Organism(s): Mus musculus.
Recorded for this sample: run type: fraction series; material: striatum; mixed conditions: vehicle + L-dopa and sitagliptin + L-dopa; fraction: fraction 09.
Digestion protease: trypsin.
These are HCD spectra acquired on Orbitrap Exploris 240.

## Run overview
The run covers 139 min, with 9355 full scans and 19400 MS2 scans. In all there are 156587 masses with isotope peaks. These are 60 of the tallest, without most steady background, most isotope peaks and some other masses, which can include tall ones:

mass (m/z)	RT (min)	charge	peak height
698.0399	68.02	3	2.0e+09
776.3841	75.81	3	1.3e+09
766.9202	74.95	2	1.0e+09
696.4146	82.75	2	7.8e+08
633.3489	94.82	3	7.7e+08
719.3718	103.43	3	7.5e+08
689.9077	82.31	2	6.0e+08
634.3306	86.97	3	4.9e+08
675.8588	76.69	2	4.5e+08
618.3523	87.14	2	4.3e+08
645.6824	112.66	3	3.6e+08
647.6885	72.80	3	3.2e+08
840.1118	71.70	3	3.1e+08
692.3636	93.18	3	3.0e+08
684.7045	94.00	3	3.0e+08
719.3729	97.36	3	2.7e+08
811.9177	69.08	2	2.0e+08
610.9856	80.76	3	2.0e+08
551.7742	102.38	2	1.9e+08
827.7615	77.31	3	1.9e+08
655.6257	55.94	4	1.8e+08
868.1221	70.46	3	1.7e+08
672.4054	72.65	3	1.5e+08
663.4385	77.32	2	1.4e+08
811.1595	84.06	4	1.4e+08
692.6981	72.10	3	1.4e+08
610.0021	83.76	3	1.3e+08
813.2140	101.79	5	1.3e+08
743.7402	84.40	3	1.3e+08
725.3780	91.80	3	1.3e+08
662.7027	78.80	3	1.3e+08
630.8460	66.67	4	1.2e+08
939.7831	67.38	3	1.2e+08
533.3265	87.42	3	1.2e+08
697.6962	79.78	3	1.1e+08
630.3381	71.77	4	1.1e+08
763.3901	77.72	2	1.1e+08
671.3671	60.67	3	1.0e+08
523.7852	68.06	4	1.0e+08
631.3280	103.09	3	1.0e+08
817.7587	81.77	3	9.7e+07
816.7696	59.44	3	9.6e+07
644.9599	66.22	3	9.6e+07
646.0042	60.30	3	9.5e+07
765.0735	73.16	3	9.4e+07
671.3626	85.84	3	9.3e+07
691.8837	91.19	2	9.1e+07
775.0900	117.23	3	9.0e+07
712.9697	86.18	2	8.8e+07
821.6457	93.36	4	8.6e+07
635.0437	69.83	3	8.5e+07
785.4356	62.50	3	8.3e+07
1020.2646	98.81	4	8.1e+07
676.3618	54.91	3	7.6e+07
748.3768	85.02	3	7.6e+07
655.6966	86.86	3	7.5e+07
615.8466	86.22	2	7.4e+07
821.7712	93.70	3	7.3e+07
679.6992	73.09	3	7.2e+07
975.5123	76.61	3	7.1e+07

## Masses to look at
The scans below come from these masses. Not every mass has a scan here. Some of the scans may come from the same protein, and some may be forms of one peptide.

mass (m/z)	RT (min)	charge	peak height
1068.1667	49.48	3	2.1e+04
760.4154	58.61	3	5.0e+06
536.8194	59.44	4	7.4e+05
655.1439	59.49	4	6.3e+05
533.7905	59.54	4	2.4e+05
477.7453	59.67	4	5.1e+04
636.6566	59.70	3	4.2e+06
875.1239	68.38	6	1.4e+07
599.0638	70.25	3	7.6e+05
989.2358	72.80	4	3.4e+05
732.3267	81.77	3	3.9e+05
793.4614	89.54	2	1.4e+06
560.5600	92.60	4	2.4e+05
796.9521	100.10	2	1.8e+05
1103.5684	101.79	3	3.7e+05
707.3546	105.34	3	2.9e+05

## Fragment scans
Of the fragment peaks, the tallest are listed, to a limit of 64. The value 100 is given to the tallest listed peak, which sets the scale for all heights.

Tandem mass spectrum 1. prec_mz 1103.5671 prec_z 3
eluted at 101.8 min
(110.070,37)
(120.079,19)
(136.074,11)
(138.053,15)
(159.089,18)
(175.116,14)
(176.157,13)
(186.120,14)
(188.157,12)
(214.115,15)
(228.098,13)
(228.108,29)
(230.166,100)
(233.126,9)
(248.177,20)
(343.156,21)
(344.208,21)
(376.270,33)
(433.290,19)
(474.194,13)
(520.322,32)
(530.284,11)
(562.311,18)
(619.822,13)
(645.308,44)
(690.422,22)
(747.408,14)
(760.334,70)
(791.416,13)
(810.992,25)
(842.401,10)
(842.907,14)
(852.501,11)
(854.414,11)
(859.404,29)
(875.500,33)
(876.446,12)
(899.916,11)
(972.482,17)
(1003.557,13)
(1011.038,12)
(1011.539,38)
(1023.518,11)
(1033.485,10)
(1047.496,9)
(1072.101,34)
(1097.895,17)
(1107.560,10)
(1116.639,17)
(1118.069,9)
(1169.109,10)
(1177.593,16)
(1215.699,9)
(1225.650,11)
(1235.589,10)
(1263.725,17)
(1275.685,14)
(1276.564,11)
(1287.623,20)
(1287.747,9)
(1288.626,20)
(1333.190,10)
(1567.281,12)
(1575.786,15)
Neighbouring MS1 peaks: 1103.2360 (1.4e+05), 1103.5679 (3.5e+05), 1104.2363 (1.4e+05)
Best match: [TMT6plex]-NWDDVLTVDYTRNAEAVLQGQGLSGK[TMT6plex] as its M+1 isotope (prob. 0.65) / [TMT6plex]-NWDDVLTVDYTRN[Deamidated]AEAVLQGQGLSGK[TMT6plex] (prob. 0.20) / none of these (prob. 0.15)
The extra dalton could be deamidation or an isotope peak.
Peak identities, taking the likeliest candidate: 230.166 [intact tag] | 760.334 [b4] | 645.308 [b3] | 1011.539 [y17++ isotope] | 875.500 [y7] | 376.270 [y1] | 520.322 [y3] | 859.404 [b5] | 690.422 [y5] | 344.208 [b1] | 1288.626 [b9 isotope] | 1287.623 [b9] | 433.290 [y2] | 159.089 [Imm-W] | 1116.639 [y9] | 972.482 [b6] | 1003.557 [y8] | 1011.038 [y17++] | 530.284 [b2] | 854.414 [b12++] | 136.074 [Imm-Y] | 1215.699 [y10]

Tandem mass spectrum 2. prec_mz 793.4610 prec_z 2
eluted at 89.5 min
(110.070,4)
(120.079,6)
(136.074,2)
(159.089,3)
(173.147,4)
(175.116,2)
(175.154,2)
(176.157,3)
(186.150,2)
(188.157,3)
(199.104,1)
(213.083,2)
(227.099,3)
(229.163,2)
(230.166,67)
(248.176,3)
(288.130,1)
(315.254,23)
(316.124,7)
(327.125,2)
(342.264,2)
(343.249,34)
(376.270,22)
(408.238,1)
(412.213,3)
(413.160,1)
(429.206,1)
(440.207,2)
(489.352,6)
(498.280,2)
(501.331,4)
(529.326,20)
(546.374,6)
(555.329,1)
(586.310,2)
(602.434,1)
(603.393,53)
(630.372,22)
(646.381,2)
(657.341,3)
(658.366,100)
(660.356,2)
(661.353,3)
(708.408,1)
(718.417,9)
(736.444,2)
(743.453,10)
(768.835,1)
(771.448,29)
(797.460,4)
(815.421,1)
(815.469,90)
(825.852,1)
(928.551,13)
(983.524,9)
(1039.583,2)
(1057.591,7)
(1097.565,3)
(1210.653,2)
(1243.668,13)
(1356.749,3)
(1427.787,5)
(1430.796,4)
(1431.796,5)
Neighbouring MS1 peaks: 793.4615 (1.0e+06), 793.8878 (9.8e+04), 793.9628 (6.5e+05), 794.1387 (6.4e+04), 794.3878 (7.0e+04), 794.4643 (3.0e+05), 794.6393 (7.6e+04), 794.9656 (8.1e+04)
Best match: [TMT6plex]-IWEIPDGGLK[TMT6plex] (prob. 0.99)
Peak identities: 658.366 [b3] | 815.469 [y6] | 230.166 [intact tag] | 603.393 [y4] | 343.249 [b1] | 771.448 [b4] | 315.254 [a1] | 630.372 [a3] | 376.270 [y1] | 529.326 [b2] | 1243.668 [y9] | 928.551 [y7] | 743.453 [a4] | 718.417 [y5] | 983.524 [b6] | 1057.591 [y8] | 316.124 [internal WE] | 489.352 [y2] | 546.374 [y3] | 797.460 [y6-H2O] | 501.331 [a2] | 159.089 [Imm-W] | 1097.565 [b8] | 1039.583 [y8-H2O] | 327.125 [internal PDGG] | 440.207 [internal PDGGL] | 213.083 [internal PD] | 1210.653 [b9] | 288.130 [internal WE-CO] | 408.238 [y6++] | 429.206 [internal WEI]

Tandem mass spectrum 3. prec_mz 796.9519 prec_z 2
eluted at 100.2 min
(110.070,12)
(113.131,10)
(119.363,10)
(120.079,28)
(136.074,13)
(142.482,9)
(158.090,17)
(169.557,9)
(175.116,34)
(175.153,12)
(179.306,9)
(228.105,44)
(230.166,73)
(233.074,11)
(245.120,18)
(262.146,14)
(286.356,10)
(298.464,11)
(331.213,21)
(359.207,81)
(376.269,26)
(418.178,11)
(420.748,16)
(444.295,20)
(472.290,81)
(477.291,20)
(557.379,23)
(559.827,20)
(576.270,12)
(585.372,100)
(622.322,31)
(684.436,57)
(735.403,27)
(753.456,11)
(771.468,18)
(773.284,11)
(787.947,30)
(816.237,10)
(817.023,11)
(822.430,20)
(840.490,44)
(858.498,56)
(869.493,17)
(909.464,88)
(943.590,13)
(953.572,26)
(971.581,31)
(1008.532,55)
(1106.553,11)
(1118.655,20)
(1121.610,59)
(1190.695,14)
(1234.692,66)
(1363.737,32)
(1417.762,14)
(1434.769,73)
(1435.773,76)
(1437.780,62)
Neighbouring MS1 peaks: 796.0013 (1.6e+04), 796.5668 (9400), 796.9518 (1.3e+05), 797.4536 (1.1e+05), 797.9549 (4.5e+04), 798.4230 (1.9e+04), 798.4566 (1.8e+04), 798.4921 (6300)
Best match: [TMT6plex]-ELLVSSIFAAASR (prob. 0.99)
Peak identities: 585.372 [b3] | 909.464 [y9] | 359.207 [b1] | 472.290 [b2] | 230.166 [intact tag] | 1234.692 [y12] | 1121.610 [y11] | 684.436 [b4] | 858.498 [b6] | 1008.532 [y10] | 840.490 [b6-H2O] | 175.116 [y1] | 622.322 [y6] | 971.581 [b7] | 787.947 [precursor-H2O++] | 120.079 [Imm-F] | 735.403 [y7] | 953.572 [b7-H2O] | 557.379 [a3] | 331.213 [a1] | 444.295 [a2] | 822.430 [y8] | 1118.655 [b8] | 771.468 [b5] | 245.120 [y2-NH3] | 158.090 [y1-NH3] | 262.146 [y2] | 943.590 [a7] | 753.456 [b5-H2O]

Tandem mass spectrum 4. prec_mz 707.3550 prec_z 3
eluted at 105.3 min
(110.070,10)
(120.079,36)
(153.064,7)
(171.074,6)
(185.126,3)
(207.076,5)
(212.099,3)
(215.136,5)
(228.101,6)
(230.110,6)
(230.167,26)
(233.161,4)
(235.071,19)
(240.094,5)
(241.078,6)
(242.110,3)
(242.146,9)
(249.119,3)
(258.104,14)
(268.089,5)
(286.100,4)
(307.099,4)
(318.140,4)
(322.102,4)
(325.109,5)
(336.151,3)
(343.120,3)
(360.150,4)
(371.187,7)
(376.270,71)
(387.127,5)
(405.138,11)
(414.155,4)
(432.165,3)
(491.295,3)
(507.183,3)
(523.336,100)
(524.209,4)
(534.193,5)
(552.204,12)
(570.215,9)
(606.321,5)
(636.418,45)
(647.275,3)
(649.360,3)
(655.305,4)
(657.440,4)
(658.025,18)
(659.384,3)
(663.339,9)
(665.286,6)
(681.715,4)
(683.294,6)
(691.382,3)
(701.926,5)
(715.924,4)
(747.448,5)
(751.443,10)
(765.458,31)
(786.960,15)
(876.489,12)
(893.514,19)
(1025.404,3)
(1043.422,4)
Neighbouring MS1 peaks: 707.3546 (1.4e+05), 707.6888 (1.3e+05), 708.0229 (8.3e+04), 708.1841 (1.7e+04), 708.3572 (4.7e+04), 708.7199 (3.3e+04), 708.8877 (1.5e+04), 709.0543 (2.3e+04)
Best match: none found

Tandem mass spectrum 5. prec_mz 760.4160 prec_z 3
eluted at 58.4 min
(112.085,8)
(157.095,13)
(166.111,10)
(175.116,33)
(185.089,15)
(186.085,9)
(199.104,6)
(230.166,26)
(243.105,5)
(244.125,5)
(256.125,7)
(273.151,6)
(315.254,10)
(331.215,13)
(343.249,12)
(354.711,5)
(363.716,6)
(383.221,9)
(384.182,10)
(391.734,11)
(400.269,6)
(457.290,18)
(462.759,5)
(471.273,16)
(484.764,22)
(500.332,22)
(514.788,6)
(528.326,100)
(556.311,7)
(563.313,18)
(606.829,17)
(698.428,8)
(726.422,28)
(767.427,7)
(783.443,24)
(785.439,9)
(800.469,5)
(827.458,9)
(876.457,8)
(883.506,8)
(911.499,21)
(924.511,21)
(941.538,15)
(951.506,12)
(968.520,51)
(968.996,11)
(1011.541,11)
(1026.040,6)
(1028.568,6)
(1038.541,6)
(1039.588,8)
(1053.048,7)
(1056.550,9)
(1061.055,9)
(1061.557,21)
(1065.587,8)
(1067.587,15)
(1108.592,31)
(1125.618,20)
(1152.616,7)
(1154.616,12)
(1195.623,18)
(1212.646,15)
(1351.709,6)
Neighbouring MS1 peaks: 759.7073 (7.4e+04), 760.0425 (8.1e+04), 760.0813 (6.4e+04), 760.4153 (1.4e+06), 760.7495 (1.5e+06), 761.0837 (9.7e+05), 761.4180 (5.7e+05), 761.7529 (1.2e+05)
Best match: [TMT6plex]-LGGAPTGQGVSPSPSAILERR (prob. 0.99)
Peak identities: 528.326 [b4] | 968.520 [b9] | 175.116 [y1] | 1108.592 [y10-NH3] | 726.422 [b6] | 230.166 [intact tag] | 783.443 [b7] | 500.332 [a4] | 911.499 [b8] | 924.511 [y8-NH3] | 1125.618 [y10] | 1195.623 [y11-NH3] | 457.290 [b3] | 563.313 [y10++] | 606.829 [y11++] | 471.273 [y8++] | 185.089 [internal SP] | 1212.646 [y11] | 1067.587 [b10] | 941.538 [y8] | 157.095 [internal GV] | 331.215 [y2] | 1154.616 [b11] | 343.249 [b1] | 1011.541 [y9-NH3] | 968.996 [y20++] | 166.111 [y2++] | 315.254 [a1] | 384.182 [internal PTGQ] | 827.458 [y7-NH3] | 186.085 [internal GQ] | 112.085 [Imm-R-NH3] | 876.457 [y17++] | 1039.588 [a10] | 698.428 [a6] | 883.506 [a8] | 556.311 [y4-NH3] | 256.125 [internal PTG] | 1028.568 [y9] | 1351.709 [y13-NH3] | 199.104 [internal PT] | 400.269 [b2] | 514.788 [y9++] | 462.759 [y8-NH3++] | 244.125 [internal GVS] | 243.105 [internal GQG]

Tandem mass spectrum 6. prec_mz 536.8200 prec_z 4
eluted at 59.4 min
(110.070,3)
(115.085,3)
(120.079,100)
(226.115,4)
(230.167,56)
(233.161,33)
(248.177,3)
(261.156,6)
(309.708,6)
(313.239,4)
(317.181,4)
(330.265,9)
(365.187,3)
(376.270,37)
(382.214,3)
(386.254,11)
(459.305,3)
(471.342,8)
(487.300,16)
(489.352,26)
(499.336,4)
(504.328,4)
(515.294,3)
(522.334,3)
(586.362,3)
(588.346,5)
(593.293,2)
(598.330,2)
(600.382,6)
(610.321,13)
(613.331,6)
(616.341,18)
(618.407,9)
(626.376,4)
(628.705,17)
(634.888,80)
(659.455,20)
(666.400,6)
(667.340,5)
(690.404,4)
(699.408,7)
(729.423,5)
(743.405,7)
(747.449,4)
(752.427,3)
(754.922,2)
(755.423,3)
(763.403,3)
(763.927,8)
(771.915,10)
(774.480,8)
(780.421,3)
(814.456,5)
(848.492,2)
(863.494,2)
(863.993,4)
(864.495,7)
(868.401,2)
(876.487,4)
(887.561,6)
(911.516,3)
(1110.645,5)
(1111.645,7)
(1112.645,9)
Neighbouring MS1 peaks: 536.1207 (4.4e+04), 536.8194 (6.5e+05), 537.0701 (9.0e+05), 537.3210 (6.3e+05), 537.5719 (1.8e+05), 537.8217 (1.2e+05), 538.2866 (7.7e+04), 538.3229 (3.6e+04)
Best match: FLK[TMT6plex]EEPQRLDGLLK[TMT6plex] (prob. 0.99)
Peak identities: 120.079 [Imm-F] | 634.888 [y9++] | 230.167 [intact tag] | 376.270 [y1] | 233.161 [a2] | 489.352 [y2] | 659.455 [y4] | 616.341 [internal K[TMT6plex]EE] | 628.705 [y12+++] | 487.300 [internal K[TMT6plex]E] | 610.321 [internal PQRLD] | 771.915 [b11++] | 618.407 [b3] | 763.927 [y11++] | 471.342 [y2-H2O] | 774.480 [y5] | 743.405 [b10++] | 699.408 [y10++] | 887.561 [y6] | 261.156 [b2] | 600.382 [internal LK[TMT6plex]E] | 666.400 [y13+++] | 309.708 [b3++] | 667.340 [internal PQRLDG] | 729.423 [internal LK[TMT6plex]EE] | 747.449 [b4] | 626.376 [y9-NH3++] | 876.487 [b5] | 226.115 [internal PQ] | 690.404 [y10-H2O++] | 459.305 [internal K[TMT6plex]E-CO] | 586.362 [y8++] | 755.423 [y11-H2O++ isotope] | 382.214 [internal PQR] | 763.403 [b11-NH3++] | 522.334 [y7++] | 598.330 [internal K[TMT6plex]EE-H2O] | 754.922 [y11-H2O++] | 848.492 [a5]

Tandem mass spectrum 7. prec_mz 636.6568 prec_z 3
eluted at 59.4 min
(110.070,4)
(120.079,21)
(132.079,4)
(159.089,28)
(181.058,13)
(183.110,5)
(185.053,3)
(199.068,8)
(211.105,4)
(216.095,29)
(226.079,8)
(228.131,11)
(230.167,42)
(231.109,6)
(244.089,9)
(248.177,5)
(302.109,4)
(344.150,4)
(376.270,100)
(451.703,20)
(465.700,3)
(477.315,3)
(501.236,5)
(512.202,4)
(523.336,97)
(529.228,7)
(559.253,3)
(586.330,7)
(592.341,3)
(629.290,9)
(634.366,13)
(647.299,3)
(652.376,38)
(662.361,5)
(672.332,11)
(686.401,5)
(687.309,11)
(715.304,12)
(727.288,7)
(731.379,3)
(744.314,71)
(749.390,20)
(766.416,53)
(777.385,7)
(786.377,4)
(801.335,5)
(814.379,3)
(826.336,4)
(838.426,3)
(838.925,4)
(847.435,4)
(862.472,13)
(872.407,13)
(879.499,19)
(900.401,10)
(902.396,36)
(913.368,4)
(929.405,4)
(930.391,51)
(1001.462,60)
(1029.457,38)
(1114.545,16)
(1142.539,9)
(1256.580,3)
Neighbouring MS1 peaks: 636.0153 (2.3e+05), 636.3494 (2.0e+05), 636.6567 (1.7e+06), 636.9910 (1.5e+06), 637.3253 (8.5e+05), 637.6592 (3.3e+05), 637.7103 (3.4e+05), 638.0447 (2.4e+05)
Best match: SQQERDWVLNEFK[TMT6plex] (prob. 0.99)
Peak identities: 376.270 [y1] | 523.336 [y2] | 744.314 [b6] | 1001.462 [a8] | 766.416 [y4] | 930.391 [b7] | 230.167 [intact tag] | 652.376 [y3] | 1029.457 [b8] | 902.396 [a7] | 216.095 [b2] | 159.089 [Imm-W] | 120.079 [Imm-F] | 749.390 [y4-NH3] | 879.499 [y5] | 1114.545 [a9] | 634.366 [y3-H2O] | 862.472 [y5-NH3] | 228.131 [internal LN] | 244.089 [internal NE] | 629.290 [b5] | 1142.539 [b9] | 199.068 [b2-NH3] | 226.079 [internal NE-H2O] | 727.288 [b6-NH3] | 529.228 [internal QERD] | 913.368 [b7-NH3] | 344.150 [b3] | 838.925 [y11-NH3++ isotope] | 302.109 [internal DW] | 1256.580 [b10] | 838.426 [y11-NH3++] | 465.700 [b7++]

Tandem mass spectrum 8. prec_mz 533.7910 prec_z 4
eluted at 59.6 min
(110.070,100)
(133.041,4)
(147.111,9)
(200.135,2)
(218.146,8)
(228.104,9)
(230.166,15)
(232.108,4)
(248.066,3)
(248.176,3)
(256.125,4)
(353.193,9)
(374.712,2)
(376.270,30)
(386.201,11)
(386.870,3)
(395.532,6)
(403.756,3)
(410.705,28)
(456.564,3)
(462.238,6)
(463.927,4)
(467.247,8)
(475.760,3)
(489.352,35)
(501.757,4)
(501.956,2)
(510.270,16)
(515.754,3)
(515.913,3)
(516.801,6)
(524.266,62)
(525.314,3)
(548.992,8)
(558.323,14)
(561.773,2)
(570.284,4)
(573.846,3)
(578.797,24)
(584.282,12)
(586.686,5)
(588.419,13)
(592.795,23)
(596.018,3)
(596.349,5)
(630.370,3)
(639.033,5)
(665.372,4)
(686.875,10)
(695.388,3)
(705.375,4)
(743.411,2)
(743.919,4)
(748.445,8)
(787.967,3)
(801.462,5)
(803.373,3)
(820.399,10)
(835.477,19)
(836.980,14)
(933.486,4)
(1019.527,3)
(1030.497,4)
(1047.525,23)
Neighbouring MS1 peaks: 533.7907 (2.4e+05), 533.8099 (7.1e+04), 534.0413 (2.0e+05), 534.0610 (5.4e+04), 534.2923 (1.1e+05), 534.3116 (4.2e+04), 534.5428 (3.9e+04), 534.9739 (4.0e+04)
Best match: [TMT6plex]-RFGDDLNHISC[Carbamidomethyl]VIK[TMT6plex] (prob. 0.99)
Peak identities: 110.070 [Imm-H] | 524.266 [b7++] | 489.352 [y2] | 376.270 [y1] | 410.705 [b5++] | 592.795 [b8++] | 1047.525 [b7] | 835.477 [y5] | 230.166 [intact tag] | 588.419 [y3] | 584.282 [b8-NH3++] | 820.399 [b5] | 353.193 [b4++] | 748.445 [y4] | 467.247 [b6++] | 462.238 [b10+++] | 395.532 [b8+++] | 1030.497 [b7-NH3] | 933.486 [b6] | 705.375 [b4] | 133.041 [Imm-C(cam)] | 803.373 [b5-NH3] | 1019.527 [a7] | 248.066 [internal SC[Carbamidomethyl]] | 515.754 [b7-NH3++]

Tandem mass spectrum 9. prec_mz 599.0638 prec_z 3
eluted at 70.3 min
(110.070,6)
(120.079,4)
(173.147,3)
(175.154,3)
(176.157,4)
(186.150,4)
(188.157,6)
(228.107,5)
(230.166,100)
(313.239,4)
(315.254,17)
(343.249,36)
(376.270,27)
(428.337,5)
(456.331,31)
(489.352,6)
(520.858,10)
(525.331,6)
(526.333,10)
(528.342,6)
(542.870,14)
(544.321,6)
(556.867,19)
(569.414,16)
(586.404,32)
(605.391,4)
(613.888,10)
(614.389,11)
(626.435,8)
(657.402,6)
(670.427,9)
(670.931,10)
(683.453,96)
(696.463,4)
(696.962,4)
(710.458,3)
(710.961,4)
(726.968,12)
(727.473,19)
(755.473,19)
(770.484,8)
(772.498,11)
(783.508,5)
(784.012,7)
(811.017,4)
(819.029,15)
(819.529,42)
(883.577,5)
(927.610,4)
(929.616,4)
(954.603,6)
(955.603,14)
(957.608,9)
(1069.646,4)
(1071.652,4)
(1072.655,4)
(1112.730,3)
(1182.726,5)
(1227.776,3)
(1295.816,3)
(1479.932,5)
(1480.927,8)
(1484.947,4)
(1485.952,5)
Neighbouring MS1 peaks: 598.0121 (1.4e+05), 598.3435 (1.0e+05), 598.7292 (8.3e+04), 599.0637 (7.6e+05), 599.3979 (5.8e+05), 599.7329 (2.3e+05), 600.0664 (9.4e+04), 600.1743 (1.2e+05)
Best match: [TMT6plex]-LLLGEK[TMT6plex]PPLK[TMT6plex] (prob. 0.99)
Peak identities: 230.166 [intact tag] | 683.453 [y4] | 343.249 [b1] | 586.404 [y3] | 456.331 [b2] | 376.270 [y1] | 755.473 [b5] | 727.473 [y9++ isotope] | 556.867 [b6++] | 315.254 [a1] | 569.414 [b3] | 726.968 [y9++] | 614.389 [y7++ isotope] | 670.931 [y8++ isotope] | 613.888 [y7++] | 520.858 [y5++] | 670.427 [y8++] | 626.435 [b4] | 489.352 [y2] | 657.402 [internal LGEK[TMT6plex]] | 544.321 [internal GEK[TMT6plex]] | 428.337 [a2] | 605.391 [b7++] | 710.961 [b9++ isotope] | 1112.730 [b6] | 710.458 [b9++]

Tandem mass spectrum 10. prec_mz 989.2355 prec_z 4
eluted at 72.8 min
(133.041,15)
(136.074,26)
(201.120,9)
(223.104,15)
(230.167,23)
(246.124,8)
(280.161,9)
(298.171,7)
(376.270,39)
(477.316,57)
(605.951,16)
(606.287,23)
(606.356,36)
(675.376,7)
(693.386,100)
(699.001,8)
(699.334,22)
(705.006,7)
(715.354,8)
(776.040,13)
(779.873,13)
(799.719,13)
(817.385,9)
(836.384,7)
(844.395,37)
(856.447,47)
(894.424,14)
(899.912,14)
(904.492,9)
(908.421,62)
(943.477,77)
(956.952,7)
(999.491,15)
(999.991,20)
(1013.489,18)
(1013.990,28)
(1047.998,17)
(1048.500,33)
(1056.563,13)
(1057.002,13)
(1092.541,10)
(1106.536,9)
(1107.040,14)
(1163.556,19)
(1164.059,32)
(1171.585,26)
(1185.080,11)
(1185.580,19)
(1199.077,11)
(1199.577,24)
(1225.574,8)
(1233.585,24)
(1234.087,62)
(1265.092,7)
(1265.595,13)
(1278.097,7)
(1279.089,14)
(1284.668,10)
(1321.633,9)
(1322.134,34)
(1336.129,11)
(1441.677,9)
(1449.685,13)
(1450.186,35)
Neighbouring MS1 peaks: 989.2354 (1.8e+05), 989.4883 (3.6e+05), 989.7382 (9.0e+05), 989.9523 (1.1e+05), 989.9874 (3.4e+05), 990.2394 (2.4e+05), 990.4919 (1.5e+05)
Best match: [TMT6plex]-DRREQTTPSEEEQPISVNAC[Carbamidomethyl]LIDISYSETK[TMT6plex] (prob. 0.99)
Peak identities: 693.386 [y4] | 943.477 [y6] | 908.421 [b13++] | 477.316 [y2] | 856.447 [y5] | 376.270 [y1] | 844.395 [b12++] | 606.356 [y3] | 1450.186 [b23++ isotope] | 1048.500 [b16-NH3++] | 1164.059 [b18++ isotope] | 1013.990 [b15++ isotope] | 136.074 [Imm-Y] | 1171.585 [y8] | 1199.577 [b19++ isotope] | 230.167 [intact tag] | 606.287 [b13+++ isotope] | 1163.556 [b18++] | 1013.489 [b15++] | 1047.998 [b16-H2O++] | 605.951 [b13+++] | 133.041 [Imm-C(cam)] | 899.912 [b13-NH3++] | 1279.089 [b20++] | 1107.040 [b17++ isotope] | 1056.563 [y7] | 1449.685 [b23++] | 1057.002 [b16++] | 799.719 [b19+++] | 779.873 [b11++] | 776.040 [b18+++] | 1199.077 [b19++] | 1284.668 [y9] | 280.161 [internal PIS-H2O] | 1106.536 [b17++] | 201.120 [internal IS] | 715.354 [b10++] | 298.171 [internal PIS] | 956.952 [b14++] | 705.006 [b16+++] | 675.376 [y4-H2O]

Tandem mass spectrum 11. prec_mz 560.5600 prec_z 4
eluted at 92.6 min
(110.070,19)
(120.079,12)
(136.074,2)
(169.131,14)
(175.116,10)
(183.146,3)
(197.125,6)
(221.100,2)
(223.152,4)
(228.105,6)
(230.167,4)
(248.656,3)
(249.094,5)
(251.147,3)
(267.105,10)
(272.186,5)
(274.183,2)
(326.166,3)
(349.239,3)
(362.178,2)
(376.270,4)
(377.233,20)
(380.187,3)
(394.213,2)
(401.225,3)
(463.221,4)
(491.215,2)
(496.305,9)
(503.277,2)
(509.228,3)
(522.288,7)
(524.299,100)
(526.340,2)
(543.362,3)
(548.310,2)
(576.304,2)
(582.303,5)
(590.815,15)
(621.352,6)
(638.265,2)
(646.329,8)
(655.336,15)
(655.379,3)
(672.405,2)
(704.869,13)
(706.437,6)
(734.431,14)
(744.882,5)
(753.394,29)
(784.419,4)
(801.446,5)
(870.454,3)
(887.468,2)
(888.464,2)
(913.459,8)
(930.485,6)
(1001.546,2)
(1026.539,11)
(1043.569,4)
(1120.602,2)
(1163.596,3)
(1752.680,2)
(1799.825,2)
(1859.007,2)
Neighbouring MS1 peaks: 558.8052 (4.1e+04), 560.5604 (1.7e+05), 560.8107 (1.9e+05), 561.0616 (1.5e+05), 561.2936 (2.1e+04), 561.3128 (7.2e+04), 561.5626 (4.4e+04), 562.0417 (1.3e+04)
Best match: [TMT6plex]-FFPIPVEHLEEEIRVR (prob. 0.99)
Peak identities: 524.299 [b2] | 753.394 [y12++] | 377.233 [b1] | 110.070 [Imm-H] | 590.815 [y9++] | 655.336 [y10++] | 169.131 [internal PV-CO] | 734.431 [b4] | 704.869 [y11++] | 120.079 [Imm-F] | 1026.539 [y8-NH3] | 175.116 [y1] | 267.105 [internal EH] | 496.305 [a2] | 913.459 [y7-NH3] | 646.329 [y10-H2O++] | 522.288 [y8++] | 621.352 [b3] | 706.437 [a4] | 930.485 [y7] | 197.125 [internal PV] | 744.882 [y12-NH3++] | 249.094 [internal EH-H2O] | 801.446 [y6] | 582.303 [y9-NH3++] | 272.186 [y4++] | 1043.569 [y8] | 230.167 [intact tag] | 223.152 [internal HL-CO] | 463.221 [internal PVEH] | 349.239 [a1] | 251.147 [internal HL] | 1163.596 [y9-NH3] | 380.187 [internal EHL] | 326.166 [internal PVE] | 509.228 [internal EHLE] | 401.225 [y6++] | 543.362 [y4] | 672.405 [y5] | 576.304 [internal PVEHL] | 394.213 [y9+++] | 526.340 [y4-NH3] | 362.178 [internal EHL-H2O] | 274.183 [y2]

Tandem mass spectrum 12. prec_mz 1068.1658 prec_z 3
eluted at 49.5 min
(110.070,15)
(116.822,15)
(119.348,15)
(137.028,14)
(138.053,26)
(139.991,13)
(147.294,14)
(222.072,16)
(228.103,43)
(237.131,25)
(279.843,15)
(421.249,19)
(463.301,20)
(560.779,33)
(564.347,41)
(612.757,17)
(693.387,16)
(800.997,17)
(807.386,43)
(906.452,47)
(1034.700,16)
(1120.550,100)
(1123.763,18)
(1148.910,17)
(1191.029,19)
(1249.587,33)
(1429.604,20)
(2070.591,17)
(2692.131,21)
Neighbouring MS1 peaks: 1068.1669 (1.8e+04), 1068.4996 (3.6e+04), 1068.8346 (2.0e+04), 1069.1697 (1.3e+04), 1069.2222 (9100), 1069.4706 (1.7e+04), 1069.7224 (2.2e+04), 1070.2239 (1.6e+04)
Best match: HVIAEQEVM[Oxidation]ETNQVESIEPSENETSK[TMT6plex] (prob. 0.90)
Peak identities: 1120.550 [y8] | 906.452 [b8] | 807.386 [b7] | 564.347 [y3] | 560.779 [y8++] | 1249.587 [y9] | 237.131 [b2] | 463.301 [y2] | 421.249 [b4] | 693.387 [y4] | 110.070 [Imm-H]

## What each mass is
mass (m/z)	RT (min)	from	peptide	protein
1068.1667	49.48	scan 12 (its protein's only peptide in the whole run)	HVIAEQEVM[Oxidation]ETNQVESIEPSENETSK[TMT6plex]	Pnn (rests on one peptide)
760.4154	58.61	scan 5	[TMT6plex]-LGGAPTGQGVSPSPSAILERR	Srcin1
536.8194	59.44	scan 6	FLK[TMT6plex]EEPQRLDGLLK[TMT6plex]	Srcin1
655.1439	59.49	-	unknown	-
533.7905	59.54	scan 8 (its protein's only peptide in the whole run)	[TMT6plex]-RFGDDLNHISC[Carbamidomethyl]VIK[TMT6plex]	Bacc1 (or a close relative) (rests on one peptide)
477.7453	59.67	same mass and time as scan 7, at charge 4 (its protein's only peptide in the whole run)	SQQERDWVLNEFK[TMT6plex]	Ddx5 (rests on one peptide)
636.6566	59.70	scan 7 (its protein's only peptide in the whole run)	SQQERDWVLNEFK[TMT6plex]	Ddx5 (rests on one peptide)
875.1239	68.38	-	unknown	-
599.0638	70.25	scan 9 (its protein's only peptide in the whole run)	[TMT6plex]-LLLGEK[TMT6plex]PPLK[TMT6plex]	Zmat4 (rests on one peptide)
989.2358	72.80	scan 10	[TMT6plex]-DRREQTTPSEEEQPISVNAC[Carbamidomethyl]LIDISYSETK[TMT6plex]	Arhgap21
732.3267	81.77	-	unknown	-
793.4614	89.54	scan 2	[TMT6plex]-IWEIPDGGLK[TMT6plex]	Coro2b
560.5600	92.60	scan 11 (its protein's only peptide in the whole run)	[TMT6plex]-FFPIPVEHLEEEIRVR	Ptpre (rests on one peptide)
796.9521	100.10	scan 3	[TMT6plex]-ELLVSSIFAAASR	Arhgap21
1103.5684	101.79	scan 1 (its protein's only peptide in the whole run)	[TMT6plex]-NWDDVLTVDYTRNAEAVLQGQGLSGK[TMT6plex] as its M+1 isotope (uncertain)	Flii (rests on one peptide)
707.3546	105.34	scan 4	unknown	-

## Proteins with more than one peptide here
- Scans 3 and 10: 2 peptides of Rho GTPase-activating protein 21 (Arhgap21, Q6DFV3). These scans cover residues 969-998 and 1401-1413 of its 1945 residues.
- Scans 5 and 6: 2 peptides of SRC kinase signaling inhibitor 1 (Srcin1, Q9QWI6). These scans cover residues 420-440 and 867-880 of its 1250 residues.